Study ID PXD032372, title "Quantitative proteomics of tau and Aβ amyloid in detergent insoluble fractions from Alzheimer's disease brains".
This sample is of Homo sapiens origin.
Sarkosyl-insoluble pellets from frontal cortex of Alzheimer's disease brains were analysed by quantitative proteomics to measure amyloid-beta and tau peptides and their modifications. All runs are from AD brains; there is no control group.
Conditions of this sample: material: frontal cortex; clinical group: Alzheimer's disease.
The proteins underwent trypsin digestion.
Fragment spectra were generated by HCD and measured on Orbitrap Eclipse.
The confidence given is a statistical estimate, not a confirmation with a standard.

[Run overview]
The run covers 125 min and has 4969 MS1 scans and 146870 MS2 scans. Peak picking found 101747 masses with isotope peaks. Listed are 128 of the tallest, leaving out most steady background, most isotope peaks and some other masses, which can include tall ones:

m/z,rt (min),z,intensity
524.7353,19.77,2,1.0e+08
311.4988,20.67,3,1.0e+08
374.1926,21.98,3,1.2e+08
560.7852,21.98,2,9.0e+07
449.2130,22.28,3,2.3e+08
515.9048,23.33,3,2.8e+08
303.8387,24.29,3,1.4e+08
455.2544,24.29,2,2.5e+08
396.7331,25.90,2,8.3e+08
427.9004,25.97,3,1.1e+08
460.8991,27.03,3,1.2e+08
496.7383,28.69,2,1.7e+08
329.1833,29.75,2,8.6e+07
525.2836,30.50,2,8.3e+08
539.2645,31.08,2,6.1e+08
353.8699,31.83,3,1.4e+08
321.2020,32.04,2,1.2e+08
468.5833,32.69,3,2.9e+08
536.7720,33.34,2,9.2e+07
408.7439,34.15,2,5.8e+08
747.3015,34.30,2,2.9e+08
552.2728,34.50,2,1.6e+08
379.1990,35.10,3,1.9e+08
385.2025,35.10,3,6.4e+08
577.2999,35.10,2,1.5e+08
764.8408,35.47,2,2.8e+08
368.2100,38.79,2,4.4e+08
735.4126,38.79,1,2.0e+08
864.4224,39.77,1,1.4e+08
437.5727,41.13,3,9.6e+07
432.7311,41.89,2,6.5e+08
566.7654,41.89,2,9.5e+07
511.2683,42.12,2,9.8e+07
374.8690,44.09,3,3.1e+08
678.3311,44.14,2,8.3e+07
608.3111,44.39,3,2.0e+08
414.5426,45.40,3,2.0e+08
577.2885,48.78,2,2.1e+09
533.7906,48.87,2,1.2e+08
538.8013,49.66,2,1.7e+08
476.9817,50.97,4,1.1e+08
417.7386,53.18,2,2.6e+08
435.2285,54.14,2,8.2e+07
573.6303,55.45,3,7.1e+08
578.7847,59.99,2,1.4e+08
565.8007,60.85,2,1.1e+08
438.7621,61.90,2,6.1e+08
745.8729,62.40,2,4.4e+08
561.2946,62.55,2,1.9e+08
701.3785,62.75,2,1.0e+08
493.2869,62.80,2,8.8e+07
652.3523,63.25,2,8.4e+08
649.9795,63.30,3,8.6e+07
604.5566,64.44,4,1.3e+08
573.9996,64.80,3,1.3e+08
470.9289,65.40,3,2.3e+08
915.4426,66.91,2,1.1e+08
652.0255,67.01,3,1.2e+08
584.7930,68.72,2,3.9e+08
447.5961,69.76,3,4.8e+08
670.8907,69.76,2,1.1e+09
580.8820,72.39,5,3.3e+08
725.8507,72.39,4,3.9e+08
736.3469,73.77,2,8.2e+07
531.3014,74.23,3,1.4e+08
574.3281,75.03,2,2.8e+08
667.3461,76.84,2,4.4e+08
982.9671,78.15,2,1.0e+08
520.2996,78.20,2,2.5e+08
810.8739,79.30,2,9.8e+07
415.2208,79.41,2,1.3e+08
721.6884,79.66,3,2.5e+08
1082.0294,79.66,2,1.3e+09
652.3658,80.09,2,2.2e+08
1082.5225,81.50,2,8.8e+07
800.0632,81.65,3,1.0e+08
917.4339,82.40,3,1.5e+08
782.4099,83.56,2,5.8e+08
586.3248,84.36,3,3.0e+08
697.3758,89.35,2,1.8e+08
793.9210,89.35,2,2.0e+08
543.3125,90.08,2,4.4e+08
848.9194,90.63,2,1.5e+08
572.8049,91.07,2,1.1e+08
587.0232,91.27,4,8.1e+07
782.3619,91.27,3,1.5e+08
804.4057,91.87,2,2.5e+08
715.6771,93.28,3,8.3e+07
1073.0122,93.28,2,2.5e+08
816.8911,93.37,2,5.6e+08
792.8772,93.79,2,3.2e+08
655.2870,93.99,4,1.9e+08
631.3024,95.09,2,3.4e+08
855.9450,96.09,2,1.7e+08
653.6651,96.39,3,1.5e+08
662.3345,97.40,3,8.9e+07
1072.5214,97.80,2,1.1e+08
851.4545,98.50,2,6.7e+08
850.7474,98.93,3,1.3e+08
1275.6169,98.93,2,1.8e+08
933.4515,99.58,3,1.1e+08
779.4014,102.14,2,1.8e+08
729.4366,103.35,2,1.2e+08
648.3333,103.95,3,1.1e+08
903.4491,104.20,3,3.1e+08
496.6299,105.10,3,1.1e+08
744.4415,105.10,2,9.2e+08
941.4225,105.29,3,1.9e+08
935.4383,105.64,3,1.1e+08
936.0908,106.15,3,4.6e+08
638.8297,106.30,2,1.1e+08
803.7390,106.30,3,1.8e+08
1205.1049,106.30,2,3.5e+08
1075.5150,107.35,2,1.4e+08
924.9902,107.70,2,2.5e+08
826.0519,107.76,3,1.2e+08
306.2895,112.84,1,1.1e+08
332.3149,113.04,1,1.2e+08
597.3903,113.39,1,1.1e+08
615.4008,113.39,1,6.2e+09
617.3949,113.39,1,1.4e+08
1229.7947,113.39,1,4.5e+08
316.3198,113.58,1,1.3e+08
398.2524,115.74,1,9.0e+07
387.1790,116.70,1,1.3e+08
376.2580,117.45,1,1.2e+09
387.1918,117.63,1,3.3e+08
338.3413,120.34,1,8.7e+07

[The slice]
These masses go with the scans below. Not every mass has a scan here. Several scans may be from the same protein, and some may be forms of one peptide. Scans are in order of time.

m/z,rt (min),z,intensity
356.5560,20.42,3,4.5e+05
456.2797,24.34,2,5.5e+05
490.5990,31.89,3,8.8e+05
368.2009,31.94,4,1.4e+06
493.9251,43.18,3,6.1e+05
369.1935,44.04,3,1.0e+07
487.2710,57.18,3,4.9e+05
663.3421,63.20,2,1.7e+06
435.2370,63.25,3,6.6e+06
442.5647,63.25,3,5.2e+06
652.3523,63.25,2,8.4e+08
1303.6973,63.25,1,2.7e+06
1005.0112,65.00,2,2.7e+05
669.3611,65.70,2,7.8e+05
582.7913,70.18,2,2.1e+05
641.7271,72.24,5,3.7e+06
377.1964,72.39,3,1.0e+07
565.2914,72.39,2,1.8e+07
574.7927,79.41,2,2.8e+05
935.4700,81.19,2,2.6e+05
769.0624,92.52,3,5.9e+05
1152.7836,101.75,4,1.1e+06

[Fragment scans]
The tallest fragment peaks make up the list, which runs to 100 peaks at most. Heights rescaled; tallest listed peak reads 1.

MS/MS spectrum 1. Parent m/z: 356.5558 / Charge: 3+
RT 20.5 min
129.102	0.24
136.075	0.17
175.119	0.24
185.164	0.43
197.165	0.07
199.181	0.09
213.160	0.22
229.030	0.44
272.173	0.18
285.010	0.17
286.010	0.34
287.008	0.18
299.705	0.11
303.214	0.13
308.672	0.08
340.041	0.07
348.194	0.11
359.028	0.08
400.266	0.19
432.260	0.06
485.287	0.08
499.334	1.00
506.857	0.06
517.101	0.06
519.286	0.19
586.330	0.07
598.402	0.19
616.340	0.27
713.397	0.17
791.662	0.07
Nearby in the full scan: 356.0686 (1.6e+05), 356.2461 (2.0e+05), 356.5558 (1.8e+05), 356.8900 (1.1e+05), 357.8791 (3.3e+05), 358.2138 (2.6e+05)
Annotation:
ion	m/z
y1	175.119
y2	303.214
y5²⁺	308.672
y6-H2O²⁺	348.194
y3	432.260
y4	519.286
y5	616.340
y6	713.397
Candidates: {"KLLPPSEKR": 0.99}
Source protein: Heterogeneous nuclear ribonucleoprotein U-like protein 2 (HNRNPUL2, Q1KMD3)

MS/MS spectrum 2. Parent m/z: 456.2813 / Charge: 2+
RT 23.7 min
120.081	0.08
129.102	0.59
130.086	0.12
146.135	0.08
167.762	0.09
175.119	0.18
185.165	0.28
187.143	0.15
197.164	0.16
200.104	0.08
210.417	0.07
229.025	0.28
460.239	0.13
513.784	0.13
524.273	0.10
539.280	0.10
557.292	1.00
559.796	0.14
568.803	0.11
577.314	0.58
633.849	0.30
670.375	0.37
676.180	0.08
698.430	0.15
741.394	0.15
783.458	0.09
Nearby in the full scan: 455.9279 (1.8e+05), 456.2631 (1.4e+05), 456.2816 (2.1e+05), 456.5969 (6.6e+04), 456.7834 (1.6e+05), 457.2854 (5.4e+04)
Annotation:
ion	m/z
y1-H2O	129.102
y1-NH3	130.086
y4	460.239
y5-H2O	539.280
y5	557.292
y6	670.375
y7	783.458
Candidates: {"KLLPPSEK": 0.99}
Source protein: Heterogeneous nuclear ribonucleoprotein U-like protein 2 (HNRNPUL2, Q1KMD3)

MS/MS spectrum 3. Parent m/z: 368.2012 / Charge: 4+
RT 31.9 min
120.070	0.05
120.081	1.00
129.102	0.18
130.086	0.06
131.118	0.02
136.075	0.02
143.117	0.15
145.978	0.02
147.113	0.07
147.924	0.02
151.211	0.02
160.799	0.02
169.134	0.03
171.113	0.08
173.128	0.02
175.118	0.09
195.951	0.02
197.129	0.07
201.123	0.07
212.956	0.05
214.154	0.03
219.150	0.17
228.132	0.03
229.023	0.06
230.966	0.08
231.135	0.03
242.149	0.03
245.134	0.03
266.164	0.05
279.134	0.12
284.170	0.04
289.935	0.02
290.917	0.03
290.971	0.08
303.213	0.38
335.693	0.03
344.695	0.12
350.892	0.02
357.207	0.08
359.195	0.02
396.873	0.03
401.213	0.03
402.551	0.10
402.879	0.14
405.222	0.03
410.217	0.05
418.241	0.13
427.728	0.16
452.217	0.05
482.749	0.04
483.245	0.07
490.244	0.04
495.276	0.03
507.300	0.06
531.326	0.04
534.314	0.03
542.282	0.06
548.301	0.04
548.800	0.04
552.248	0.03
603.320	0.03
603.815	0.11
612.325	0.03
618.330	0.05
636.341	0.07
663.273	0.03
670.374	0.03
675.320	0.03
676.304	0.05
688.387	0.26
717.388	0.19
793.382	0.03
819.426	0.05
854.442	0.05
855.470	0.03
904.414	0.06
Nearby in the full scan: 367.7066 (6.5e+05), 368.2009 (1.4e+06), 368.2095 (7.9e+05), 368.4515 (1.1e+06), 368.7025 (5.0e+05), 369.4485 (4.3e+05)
Annotation:
ion	m/z
Imm-F	120.081
y1	175.118
internal QL-CO	214.154
a2	219.150
internal VQ	228.132
internal QL	242.149
y4²⁺	266.164
y2	303.213
y6²⁺	359.195
y3-NH3	401.213
y3	418.241
y7²⁺	427.728
y8-H2O²⁺	482.749
y8-NH3²⁺	483.245
y4	531.326
y9²⁺	548.301
y9²⁺ isotope	548.800
y10-H2O²⁺	603.320
y10-NH3²⁺	603.815
y10²⁺	612.325
y6	717.388
y7	854.442
Candidates: {"FVQLQHGEIDKR": 0.99}
Source protein: Cytoplasmic polyadenylation element-binding protein 4 (CPEB4, Q17RY0)

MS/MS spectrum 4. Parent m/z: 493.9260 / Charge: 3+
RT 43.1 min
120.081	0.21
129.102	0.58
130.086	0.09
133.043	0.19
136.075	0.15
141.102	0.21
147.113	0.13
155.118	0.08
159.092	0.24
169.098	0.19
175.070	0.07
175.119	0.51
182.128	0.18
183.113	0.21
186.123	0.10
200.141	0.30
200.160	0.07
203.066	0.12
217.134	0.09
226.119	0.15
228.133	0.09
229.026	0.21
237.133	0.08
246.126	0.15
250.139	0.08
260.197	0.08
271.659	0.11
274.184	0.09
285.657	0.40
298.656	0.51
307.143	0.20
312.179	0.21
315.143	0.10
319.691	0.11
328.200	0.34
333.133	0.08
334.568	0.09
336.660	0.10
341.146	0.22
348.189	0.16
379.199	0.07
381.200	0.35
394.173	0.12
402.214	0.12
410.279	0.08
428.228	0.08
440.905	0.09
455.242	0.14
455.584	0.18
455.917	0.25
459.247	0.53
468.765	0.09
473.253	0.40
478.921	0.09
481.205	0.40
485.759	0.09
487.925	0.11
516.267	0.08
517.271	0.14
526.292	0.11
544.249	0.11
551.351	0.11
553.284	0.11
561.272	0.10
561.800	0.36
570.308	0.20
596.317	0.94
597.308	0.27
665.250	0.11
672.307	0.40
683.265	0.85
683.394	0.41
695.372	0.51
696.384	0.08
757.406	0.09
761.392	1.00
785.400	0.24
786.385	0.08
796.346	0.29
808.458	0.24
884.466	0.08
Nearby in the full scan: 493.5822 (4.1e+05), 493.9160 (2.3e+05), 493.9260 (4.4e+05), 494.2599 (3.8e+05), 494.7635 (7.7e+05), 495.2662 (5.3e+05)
Annotation:
ion	m/z
Imm-F	120.081
Imm-W	159.092
y1	175.119
y4²⁺	298.656
y2	312.179
b5²⁺	336.660
b3-NH3	341.146
y5²⁺	348.189
internal WQI	428.228
y10³⁺	455.584
y10³⁺ isotope	455.917
y3	459.247
y7²⁺	468.765
p-H2O³⁺	487.925
b4	544.249
y8-NH3²⁺	553.284
y8²⁺	561.800
y4	596.317
b5	672.307
y5	695.372
b6	785.400
y6	808.458
b7	884.466
Candidates: {"DGK[Carbamidomethyl]WQIVHFHR": 0.45, "[Carbamidomethyl]-DGKWQIVHFHR": 0.15, "D[Carbamidomethyl]GKWQIVHFHR": 0.10, "another sequence or form": 0.30}
The site of the modification is ambiguous.
Source protein: Calcium/calmodulin-dependent protein kinase type II subunit alpha (CAMK2A, Q9UQM7), if the peptide is right

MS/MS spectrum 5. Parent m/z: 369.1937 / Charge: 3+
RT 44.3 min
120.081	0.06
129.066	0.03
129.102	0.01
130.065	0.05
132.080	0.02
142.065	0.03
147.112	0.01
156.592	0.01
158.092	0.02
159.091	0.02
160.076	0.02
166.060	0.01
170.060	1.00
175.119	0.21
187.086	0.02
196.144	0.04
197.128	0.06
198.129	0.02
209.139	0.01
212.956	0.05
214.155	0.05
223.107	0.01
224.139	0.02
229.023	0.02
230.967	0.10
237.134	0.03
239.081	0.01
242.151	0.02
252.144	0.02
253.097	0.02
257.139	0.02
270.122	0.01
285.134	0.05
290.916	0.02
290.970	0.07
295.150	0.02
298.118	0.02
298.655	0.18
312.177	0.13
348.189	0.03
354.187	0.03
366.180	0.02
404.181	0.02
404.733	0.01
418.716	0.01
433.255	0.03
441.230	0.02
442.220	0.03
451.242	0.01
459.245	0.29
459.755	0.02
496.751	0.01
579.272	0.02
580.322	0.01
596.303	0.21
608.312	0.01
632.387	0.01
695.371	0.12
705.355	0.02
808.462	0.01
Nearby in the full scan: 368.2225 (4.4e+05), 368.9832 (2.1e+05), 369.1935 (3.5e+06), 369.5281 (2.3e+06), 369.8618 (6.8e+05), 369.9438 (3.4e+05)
Annotation:
ion	m/z
Imm-F	120.081
y2²⁺	156.592
y1-NH3	158.092
Imm-W	159.091
y1	175.119
internal VH-CO	209.139
internal VH	237.134
internal HF-CO	257.139
a2	270.122
internal HF	285.134
y2-NH3	295.150
b2	298.118
y4²⁺	298.655
y2	312.177
y5²⁺	348.189
y6²⁺	404.733
y3-NH3	442.220
y3	459.245
y4-NH3	579.272
y4	596.303
y5	695.371
y6	808.462
Candidates: {"WQ[Ammonia-loss]IVHFHR": 0.75, "another sequence or form": 0.25}
Source protein: Calcium/calmodulin-dependent protein kinase type II subunit alpha (CAMK2A, Q9UQM7), if the peptide is right

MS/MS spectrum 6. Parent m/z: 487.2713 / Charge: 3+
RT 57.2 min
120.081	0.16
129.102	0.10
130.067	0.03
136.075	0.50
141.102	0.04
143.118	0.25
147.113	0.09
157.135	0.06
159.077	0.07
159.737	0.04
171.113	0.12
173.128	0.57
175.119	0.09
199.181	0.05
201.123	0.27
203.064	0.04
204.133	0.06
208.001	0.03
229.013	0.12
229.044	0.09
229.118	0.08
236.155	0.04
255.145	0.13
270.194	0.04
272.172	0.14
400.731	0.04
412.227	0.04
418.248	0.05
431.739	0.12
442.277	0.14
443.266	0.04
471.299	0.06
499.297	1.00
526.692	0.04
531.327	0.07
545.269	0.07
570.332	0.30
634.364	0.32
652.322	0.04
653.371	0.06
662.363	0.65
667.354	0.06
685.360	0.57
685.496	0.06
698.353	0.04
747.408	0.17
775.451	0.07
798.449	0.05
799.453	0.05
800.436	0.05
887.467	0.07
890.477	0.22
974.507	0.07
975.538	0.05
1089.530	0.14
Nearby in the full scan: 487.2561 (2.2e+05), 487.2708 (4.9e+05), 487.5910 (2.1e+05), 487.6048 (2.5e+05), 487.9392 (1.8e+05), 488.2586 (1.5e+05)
Annotation:
ion	m/z
Imm-Y	136.075
internal GI-CO	143.118
internal GI	171.113
y1	175.119
internal LD-CO	201.123
internal LD	229.118
y2-NH3	255.145
b2	270.194
y2	272.172
y4	442.277
b4	499.297
y6	570.332
a5	634.364
b5	662.363
y7-H2O	667.354
y7	685.360
b6	775.451
y8	798.449
b7	890.477
Candidates: {"RITQYLDAGGIPR": 0.99}
Source protein: Calcium/calmodulin-dependent protein kinase type II subunit alpha (CAMK2A, Q9UQM7)

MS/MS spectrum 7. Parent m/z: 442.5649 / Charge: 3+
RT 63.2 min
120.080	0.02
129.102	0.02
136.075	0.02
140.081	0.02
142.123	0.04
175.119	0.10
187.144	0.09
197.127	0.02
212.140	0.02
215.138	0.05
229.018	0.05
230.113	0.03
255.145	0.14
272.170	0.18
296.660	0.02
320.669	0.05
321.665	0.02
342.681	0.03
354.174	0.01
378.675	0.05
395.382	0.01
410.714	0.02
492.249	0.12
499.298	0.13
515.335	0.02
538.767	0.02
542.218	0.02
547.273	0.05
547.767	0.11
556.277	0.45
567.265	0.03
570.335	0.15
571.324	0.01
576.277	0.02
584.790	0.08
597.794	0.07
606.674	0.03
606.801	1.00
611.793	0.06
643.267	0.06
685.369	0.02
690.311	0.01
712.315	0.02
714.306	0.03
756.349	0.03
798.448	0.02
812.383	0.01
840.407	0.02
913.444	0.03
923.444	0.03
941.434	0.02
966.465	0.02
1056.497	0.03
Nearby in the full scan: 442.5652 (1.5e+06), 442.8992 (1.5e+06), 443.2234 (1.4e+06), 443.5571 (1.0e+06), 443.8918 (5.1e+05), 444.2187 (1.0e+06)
Against scan 6, the neutral mass is about 134.12 Da lighter. Shared peaks include that scan's y1, y2 and y6. Shifted by that mass: that scan's b7 to 756.349 (b6 here).
Annotation:
ion	m/z
Imm-Y	136.075
y1	175.119
a2	187.144
b2-H2O	197.127
b2	215.138
internal TQ	230.113
y2-NH3	255.145
y2	272.170
y7²⁺	354.174
y8²⁺	410.714
y9²⁺	492.249
y5	499.298
internal QYLD[Cation:Na]	542.218
y10-H2O²⁺	547.273
y10-NH3²⁺	547.767
y10²⁺	556.277
y6	570.335
y11-H2O²⁺	597.794
y11²⁺	606.801
y7-NH3	690.311
b6	756.349
b9	941.434
y9-NH3	966.465
Candidates: {"ITQYLDAGGIPR and a sodium ion in place of a proton (+21.982 Da), position not fixed by the fragments": 0.90}
Source protein: Calcium/calmodulin-dependent protein kinase type II subunit alpha (CAMK2A, Q9UQM7)

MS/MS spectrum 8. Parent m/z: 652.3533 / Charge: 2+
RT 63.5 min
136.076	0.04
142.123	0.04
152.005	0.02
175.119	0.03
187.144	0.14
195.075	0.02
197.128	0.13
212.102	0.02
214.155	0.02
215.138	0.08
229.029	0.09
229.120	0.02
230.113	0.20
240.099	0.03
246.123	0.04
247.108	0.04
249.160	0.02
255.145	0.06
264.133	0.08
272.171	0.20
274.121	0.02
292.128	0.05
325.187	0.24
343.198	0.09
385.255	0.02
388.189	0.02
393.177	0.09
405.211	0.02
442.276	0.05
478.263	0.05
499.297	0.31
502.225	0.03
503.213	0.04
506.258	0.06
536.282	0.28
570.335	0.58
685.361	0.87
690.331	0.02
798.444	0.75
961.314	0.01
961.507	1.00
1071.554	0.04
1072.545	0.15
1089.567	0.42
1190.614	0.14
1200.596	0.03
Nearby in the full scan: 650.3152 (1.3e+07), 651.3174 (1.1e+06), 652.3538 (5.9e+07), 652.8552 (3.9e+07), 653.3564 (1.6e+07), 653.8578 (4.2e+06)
Relative to scan 7, the neutral mass is about 21.98 Da lighter. The peaks in common include scan 7's b2, y1, y2, y5 and y6.
Annotation:
ion	m/z
Imm-Y	136.076
y1	175.119
a2	187.144
b2-H2O	197.128
internal TQ-H2O	212.102
b2	215.138
internal LD	229.120
internal TQ	230.113
y2-NH3	255.145
internal QY-CO	264.133
y2	272.171
internal QY	292.128
b3-H2O	325.187
b3	343.198
y3	385.255
internal TQY	393.177
internal QYL	405.211
y4	442.276
a4	478.263
y5	499.297
b4	506.258
y10-H2O²⁺	536.282
y6	570.335
y7	685.361
y8	798.444
y9	961.507
y10-H2O	1071.554
y10-NH3	1072.545
y10	1089.567
y11	1190.614
Candidates: {"ITQYLDAGGIPR": 0.99}
Source protein: Calcium/calmodulin-dependent protein kinase type II subunit alpha (CAMK2A, Q9UQM7)

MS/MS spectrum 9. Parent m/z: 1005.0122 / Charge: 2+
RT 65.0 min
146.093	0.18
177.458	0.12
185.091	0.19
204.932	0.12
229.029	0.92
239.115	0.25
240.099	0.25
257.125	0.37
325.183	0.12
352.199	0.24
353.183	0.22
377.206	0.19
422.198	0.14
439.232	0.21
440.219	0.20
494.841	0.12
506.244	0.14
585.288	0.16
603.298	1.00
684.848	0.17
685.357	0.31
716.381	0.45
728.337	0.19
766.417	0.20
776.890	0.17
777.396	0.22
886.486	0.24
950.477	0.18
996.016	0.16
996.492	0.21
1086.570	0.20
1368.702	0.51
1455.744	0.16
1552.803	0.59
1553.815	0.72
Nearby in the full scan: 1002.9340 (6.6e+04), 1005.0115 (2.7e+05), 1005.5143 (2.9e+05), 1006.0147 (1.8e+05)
Annotation:
ion	m/z
internal SP	185.091
b2-H2O	239.115
b2-NH3	240.099
b2	257.125
b3-H2O	352.199
b3-NH3	353.183
y3	377.206
b4-H2O	439.232
b4-NH3	440.219
y4	506.244
y5-H2O	585.288
y5	603.298
y13²⁺	684.848
y6	716.381
y15²⁺	776.890
b8-H2O	777.396
y8	886.486
p-H2O²⁺	996.016
p-NH3²⁺	996.492
y10	1086.570
y13	1368.702
y14	1455.744
y15	1552.803
y15 isotope	1553.815
Candidates: {"QQLSPSPGQEAGILPETEK": 0.99}
Source protein: Cytoplasmic polyadenylation element-binding protein 4 (CPEB4, Q17RY0)

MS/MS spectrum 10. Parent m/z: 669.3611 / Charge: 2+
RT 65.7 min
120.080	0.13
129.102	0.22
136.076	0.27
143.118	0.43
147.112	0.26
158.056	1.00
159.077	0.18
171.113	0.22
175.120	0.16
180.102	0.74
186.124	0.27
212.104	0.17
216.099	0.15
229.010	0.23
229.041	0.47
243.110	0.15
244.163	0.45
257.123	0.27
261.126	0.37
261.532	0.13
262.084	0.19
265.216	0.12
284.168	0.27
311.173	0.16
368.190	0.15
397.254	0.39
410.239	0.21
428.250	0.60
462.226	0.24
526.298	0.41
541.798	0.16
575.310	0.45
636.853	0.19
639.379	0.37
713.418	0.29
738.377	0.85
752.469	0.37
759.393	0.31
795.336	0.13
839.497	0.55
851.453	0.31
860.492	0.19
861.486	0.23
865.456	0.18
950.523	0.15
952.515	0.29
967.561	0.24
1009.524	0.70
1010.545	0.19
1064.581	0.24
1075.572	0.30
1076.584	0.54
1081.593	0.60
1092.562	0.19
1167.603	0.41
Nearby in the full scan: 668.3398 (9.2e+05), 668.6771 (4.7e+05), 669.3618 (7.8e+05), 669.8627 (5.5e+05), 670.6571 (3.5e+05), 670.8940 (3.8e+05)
Annotation:
ion	m/z
Imm-Y	136.076
a2	143.118
b2	171.113
y1	175.120
internal GTG	216.099
b4-H2O	311.173
b5-H2O	368.190
y4	462.226
y5	575.310
y6	738.377
y7	851.453
y8	952.515
y9	1009.524
y10-H2O	1092.562
y11	1167.603
Candidates: {"GLGTGTLYIAESR": 0.90}
Source protein: Methylosome subunit pICln (CLNS1A, P54105)
Likely also present: IM[Oxidation]NTFSVVPSPK, charge 2, m/z 668.35; its peaks: y1 147.112, y2 244.163, b2 261.126, y4 428.250, y7 713.418, y8 860.492, y10 1075.572

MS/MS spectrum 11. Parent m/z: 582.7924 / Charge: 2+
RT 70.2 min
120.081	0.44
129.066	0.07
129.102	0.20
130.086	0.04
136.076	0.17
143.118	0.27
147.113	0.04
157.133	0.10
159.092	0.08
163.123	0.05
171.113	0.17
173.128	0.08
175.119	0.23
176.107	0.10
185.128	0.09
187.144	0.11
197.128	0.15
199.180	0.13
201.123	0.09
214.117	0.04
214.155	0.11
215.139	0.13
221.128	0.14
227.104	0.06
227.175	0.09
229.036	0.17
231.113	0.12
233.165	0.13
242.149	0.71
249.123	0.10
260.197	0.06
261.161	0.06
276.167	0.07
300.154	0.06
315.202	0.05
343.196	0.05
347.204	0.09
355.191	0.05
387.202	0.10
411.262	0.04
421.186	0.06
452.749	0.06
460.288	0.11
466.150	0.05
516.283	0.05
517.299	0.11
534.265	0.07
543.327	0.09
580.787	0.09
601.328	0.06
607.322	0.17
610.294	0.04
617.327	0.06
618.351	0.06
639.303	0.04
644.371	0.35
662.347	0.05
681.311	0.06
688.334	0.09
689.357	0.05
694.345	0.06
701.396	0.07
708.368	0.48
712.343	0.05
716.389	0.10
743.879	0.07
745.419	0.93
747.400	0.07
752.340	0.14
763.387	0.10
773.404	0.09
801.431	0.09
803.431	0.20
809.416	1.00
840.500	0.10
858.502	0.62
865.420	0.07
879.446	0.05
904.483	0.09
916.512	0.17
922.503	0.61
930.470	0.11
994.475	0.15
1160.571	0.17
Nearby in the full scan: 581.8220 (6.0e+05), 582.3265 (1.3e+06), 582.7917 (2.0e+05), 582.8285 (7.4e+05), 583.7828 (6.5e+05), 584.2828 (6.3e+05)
Annotation:
ion	m/z
a2	143.118
b2	171.113
y1	175.119
b3	300.154
y3	421.186
y4	534.265
y5	681.311
y6	752.340
y7-CH4SO	801.431
y7	865.420
y8-CH4SO	930.470
y8	994.475
Candidates: {"AVELAM[Oxidation]IMDR": 0.90}
Source protein: Cytoplasmic polyadenylation element-binding protein 4 (CPEB4, Q17RY0) (or a close relative)
Likely also present: GAILTTM[Oxidation]LATR, charge 2, m/z 582.33; its peaks: b2 129.066, b3 242.149, y2 276.167, y3 347.204, y4 460.288, y5 607.322, y6 708.368, y7 809.416, y8 922.503

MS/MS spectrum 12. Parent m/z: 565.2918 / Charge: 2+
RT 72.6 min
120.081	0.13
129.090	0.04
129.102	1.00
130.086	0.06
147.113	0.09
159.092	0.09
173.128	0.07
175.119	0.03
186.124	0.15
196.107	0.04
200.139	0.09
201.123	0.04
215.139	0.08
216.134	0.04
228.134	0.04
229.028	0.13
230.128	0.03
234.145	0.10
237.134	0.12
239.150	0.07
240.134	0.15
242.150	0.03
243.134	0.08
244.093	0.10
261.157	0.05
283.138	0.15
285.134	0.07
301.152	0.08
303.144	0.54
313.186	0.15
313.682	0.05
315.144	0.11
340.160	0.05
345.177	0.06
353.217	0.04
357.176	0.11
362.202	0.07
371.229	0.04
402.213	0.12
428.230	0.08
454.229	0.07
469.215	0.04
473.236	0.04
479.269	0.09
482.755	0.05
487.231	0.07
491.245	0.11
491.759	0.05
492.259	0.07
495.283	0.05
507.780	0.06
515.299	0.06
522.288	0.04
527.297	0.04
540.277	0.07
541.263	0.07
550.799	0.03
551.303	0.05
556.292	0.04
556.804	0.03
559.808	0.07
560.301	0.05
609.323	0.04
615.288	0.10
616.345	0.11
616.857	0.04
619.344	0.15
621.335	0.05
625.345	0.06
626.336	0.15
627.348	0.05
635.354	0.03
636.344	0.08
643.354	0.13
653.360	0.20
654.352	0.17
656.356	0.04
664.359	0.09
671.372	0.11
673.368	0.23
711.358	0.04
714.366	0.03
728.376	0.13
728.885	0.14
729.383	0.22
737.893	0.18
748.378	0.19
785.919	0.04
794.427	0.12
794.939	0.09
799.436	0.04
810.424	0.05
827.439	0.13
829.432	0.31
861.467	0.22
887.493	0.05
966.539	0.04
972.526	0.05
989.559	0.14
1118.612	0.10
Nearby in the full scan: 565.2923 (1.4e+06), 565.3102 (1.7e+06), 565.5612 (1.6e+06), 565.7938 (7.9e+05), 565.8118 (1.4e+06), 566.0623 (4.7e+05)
Annotation:
ion	m/z
Imm-F	120.081
Imm-W	159.092
b3-H2O	283.138
y2-H2O	285.134
b3	301.152
y2	303.144
y3	402.213
internal WQI	428.230
b4-H2O	469.215
y7²⁺	479.269
b8²⁺	482.755
b4	487.231
y8²⁺	507.780
y4	515.299
internal WQIV	527.297
p-H2O²⁺	556.292
b5	615.288
y5-NH3	626.336
y5	643.354
b6-NH3	711.358
b6	728.376
b7-NH3	810.424
b7	827.439
y6	829.432
Candidates: {"DGKWQIVHF": 0.99}
Source protein: Calcium/calmodulin-dependent protein kinase type II subunit alpha (CAMK2A, Q9UQM7)

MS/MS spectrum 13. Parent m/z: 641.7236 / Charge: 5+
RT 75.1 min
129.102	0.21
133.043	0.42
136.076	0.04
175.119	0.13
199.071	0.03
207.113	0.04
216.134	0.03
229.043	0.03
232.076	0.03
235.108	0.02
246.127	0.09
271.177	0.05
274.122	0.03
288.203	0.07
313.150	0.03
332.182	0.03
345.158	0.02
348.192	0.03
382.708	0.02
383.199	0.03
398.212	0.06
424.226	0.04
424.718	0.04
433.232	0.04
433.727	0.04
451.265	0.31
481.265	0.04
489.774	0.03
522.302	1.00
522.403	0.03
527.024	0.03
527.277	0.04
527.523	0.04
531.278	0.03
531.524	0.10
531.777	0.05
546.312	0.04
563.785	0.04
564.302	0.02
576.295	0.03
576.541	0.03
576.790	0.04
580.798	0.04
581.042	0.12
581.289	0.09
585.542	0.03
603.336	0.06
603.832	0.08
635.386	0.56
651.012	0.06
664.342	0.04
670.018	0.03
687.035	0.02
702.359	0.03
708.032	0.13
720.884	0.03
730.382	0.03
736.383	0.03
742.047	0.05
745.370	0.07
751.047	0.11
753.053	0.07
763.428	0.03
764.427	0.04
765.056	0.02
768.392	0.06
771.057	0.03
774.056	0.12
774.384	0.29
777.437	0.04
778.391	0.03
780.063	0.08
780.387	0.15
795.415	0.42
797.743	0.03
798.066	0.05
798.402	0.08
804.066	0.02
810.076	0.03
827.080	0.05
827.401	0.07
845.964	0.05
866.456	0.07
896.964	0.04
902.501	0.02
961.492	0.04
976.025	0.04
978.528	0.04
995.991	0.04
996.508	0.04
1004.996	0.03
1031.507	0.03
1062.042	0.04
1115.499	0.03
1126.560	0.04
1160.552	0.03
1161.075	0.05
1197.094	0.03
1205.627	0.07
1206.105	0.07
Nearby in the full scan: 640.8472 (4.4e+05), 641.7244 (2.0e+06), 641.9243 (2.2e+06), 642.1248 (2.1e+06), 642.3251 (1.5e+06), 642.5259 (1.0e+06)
Annotation:
ion	m/z
Imm-C(cam)	133.043
Imm-Y	136.076
y1	175.119
internal AY-CO	207.113
internal SK	216.134
internal AC[Carbamidomethyl]	232.076
internal AY	235.108
internal C[Carbamidomethyl]I-CO	246.127
y2-NH3	271.177
internal C[Carbamidomethyl]I	274.122
y2	288.203
b3-NH3	313.150
b6²⁺	332.182
internal AC[Carbamidomethyl]I	345.158
internal IAY	348.192
b7²⁺	382.708
y6²⁺	398.212
b8-H2O²⁺	424.226
b8-NH3²⁺	424.718
b8²⁺	433.232
y7²⁺	433.727
y3	451.265
b9-NH3²⁺	481.265
b9²⁺	489.774
y4	522.302
b10²⁺	546.312
b15³⁺	564.302
b11²⁺	603.832
y5	635.386
b17³⁺	651.012
b18³⁺	670.018
b13²⁺	720.884
b14²⁺	777.437
y6-NH3	778.391
b21³⁺	780.387
y6	795.415
b22³⁺	804.066
b15²⁺	845.964
y7	866.456
b16²⁺	902.501
b17²⁺	976.025
b9	978.528
b19²⁺	1062.042
b20²⁺	1126.560
b21-H2O²⁺	1161.075
b22-NH3²⁺	1197.094
Candidates: {"NSKPVHTTILN[Deamidated]PHIHLM[Oxidation]GDESAC[Carbamidomethyl]IAYIR": 0.70, "N[Deamidated]SKPVHTTILNPHIHLM[Oxidation]GDESAC[Carbamidomethyl]IAYIR": 0.20}
The site of the modification is ambiguous.
Source protein: Calcium/calmodulin-dependent protein kinase type II subunit alpha (CAMK2A, Q9UQM7)

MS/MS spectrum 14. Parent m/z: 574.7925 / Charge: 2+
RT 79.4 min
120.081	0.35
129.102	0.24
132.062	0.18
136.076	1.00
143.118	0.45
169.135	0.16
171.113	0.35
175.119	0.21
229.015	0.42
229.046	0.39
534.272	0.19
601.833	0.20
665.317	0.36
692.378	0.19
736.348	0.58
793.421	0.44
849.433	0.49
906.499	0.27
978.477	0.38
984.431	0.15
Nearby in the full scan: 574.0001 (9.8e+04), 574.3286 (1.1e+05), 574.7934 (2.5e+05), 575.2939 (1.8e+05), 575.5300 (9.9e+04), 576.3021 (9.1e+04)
Compared with scan 11, this peptide measures about 16.00 Da lighter. The peaks in common include that scan's b2, y1 and y4. Moved by the same mass: scan 11's y5 to 665.317, y6 to 736.348, y7 to 849.433, y8 to 978.477.
Annotation:
ion	m/z
a2	143.118
b2	171.113
y1	175.119
y4	534.272
y5	665.317
y6	736.348
y7	849.433
y8	978.477
Candidates: {"AVELAMIMDR": 0.99}
Source protein: Cytoplasmic polyadenylation element-binding protein 4 (CPEB4, Q17RY0) (or a close relative)

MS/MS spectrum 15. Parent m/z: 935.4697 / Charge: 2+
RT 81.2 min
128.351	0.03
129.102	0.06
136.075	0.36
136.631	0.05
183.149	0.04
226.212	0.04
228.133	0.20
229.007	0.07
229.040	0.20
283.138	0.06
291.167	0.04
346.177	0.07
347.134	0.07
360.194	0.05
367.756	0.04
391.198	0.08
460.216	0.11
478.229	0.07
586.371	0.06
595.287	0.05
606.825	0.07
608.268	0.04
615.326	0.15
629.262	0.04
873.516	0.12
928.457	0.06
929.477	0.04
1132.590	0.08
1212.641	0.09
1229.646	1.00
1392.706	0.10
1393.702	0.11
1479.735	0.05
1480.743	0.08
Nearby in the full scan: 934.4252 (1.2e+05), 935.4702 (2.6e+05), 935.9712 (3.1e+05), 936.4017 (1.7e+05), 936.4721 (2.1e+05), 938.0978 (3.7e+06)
Annotation:
ion	m/z
Imm-Y	136.075
b2	228.133
y3	360.194
b3	391.198
b4-H2O	460.216
b4	478.229
y5	586.371
y12²⁺	615.326
y8	873.516
y11	1132.590
y12-NH3	1212.641
y12	1229.646
y13	1392.706
y13 isotope	1393.702
y14	1479.735
y14 isotope	1480.743
Candidates: {"LNYSYPGSDSSLLINAR": 0.99}
Source protein: Cytoplasmic polyadenylation element-binding protein 4 (CPEB4, Q17RY0)

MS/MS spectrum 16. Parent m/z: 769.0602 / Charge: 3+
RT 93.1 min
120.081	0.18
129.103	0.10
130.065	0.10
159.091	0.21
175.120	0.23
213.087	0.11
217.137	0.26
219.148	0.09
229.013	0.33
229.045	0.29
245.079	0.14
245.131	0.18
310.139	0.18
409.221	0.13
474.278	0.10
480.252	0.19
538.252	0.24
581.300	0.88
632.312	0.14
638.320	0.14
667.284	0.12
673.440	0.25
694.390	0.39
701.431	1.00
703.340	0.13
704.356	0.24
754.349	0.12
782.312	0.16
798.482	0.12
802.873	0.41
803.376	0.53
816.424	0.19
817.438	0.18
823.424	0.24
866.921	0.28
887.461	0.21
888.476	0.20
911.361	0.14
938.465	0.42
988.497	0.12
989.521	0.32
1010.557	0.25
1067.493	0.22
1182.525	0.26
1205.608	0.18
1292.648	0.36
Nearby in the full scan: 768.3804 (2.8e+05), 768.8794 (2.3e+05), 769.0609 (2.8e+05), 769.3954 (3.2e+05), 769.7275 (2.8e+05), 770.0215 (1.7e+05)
Annotation:
ion	m/z
Imm-F	120.081
y1	175.120
internal PD	213.087
internal PPD	310.139
y3	409.221
y4	480.252
internal PPDID	538.252
y5	581.300
a7	673.440
y6	694.390
b7	701.431
y13²⁺	754.349
b8	798.482
y14²⁺	802.873
y14²⁺ isotope	803.376
y7	823.424
y8	938.465
b10	1010.557
y9	1067.493
y10	1182.525
Candidates: {"KVFVGGLPPDIDEDEITASFR": 0.99}
Source protein: Cytoplasmic polyadenylation element-binding protein 4 (CPEB4, Q17RY0) (or a close relative)

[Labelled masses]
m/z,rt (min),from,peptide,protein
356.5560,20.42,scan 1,KLLPPSEKR,HNRNPUL2
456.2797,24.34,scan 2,KLLPPSEK,HNRNPUL2
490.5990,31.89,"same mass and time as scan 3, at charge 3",FVQLQHGEIDKR,CPEB4
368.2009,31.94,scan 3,FVQLQHGEIDKR,CPEB4
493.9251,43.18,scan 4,DGK[Carbamidomethyl]WQIVHFHR (only a guess),"CAMK2A, if the peptide is right"
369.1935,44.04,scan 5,WQ[Ammonia-loss]IVHFHR (uncertain),"CAMK2A, if the peptide is right"
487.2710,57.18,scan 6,RITQYLDAGGIPR,CAMK2A
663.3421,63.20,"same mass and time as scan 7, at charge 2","ITQYLDAGGIPR plus a sodium ion in place of a proton (+21.982 Da), site not determined",CAMK2A
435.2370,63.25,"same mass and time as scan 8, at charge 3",ITQYLDAGGIPR,CAMK2A
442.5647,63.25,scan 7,ITQYLDAGGIPR with a sodium ion in place of a proton (+21.982 Da) (unlocalised),CAMK2A
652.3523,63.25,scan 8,ITQYLDAGGIPR,CAMK2A
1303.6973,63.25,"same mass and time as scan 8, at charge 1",ITQYLDAGGIPR,CAMK2A
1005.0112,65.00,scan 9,QQLSPSPGQEAGILPETEK,CPEB4
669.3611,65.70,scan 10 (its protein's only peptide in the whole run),GLGTGTLYIAESR,CLNS1A (rests on one peptide)
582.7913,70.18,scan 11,AVELAM[Oxidation]IMDR,CPEB4 (or a close relative)
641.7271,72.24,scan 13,NSKPVHTTILN[Deamidated]PHIHLM[Oxidation]GDESAC[Carbamidomethyl]IAYIR (site uncertain),CAMK2A
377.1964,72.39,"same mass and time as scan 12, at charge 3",DGKWQIVHF,CAMK2A
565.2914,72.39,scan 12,DGKWQIVHF,CAMK2A
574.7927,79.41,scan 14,AVELAMIMDR,CPEB4 (or a close relative)
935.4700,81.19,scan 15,LNYSYPGSDSSLLINAR,CPEB4
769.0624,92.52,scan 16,KVFVGGLPPDIDEDEITASFR,CPEB4 (or a close relative)
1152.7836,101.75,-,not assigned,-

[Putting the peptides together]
- Scans 1 and 2: 2 peptides of Heterogeneous nuclear ribonucleoprotein U-like protein 2 (HNRNPUL2, Q1KMD3). These scans cover residues 631-639 of its 747 residues.
- Scans 3, 9, 11, 14, 15 and 16: 5 peptides of Cytoplasmic polyadenylation element-binding protein 4 (CPEB4, Q17RY0). These scans cover residues 94-112, 405-421, 473-493, 593-602 and 643-654 of its 729 residues. 2 of the peptides could also come from a close relative.
- Scans 6, 7, 8, 12 and 13: 4 peptides of Calcium/calmodulin-dependent protein kinase type II subunit alpha (CAMK2A, Q9UQM7). These scans cover residues 406-445 and 459-467 of its 478 residues. Scans 4 and 5 may belong here too.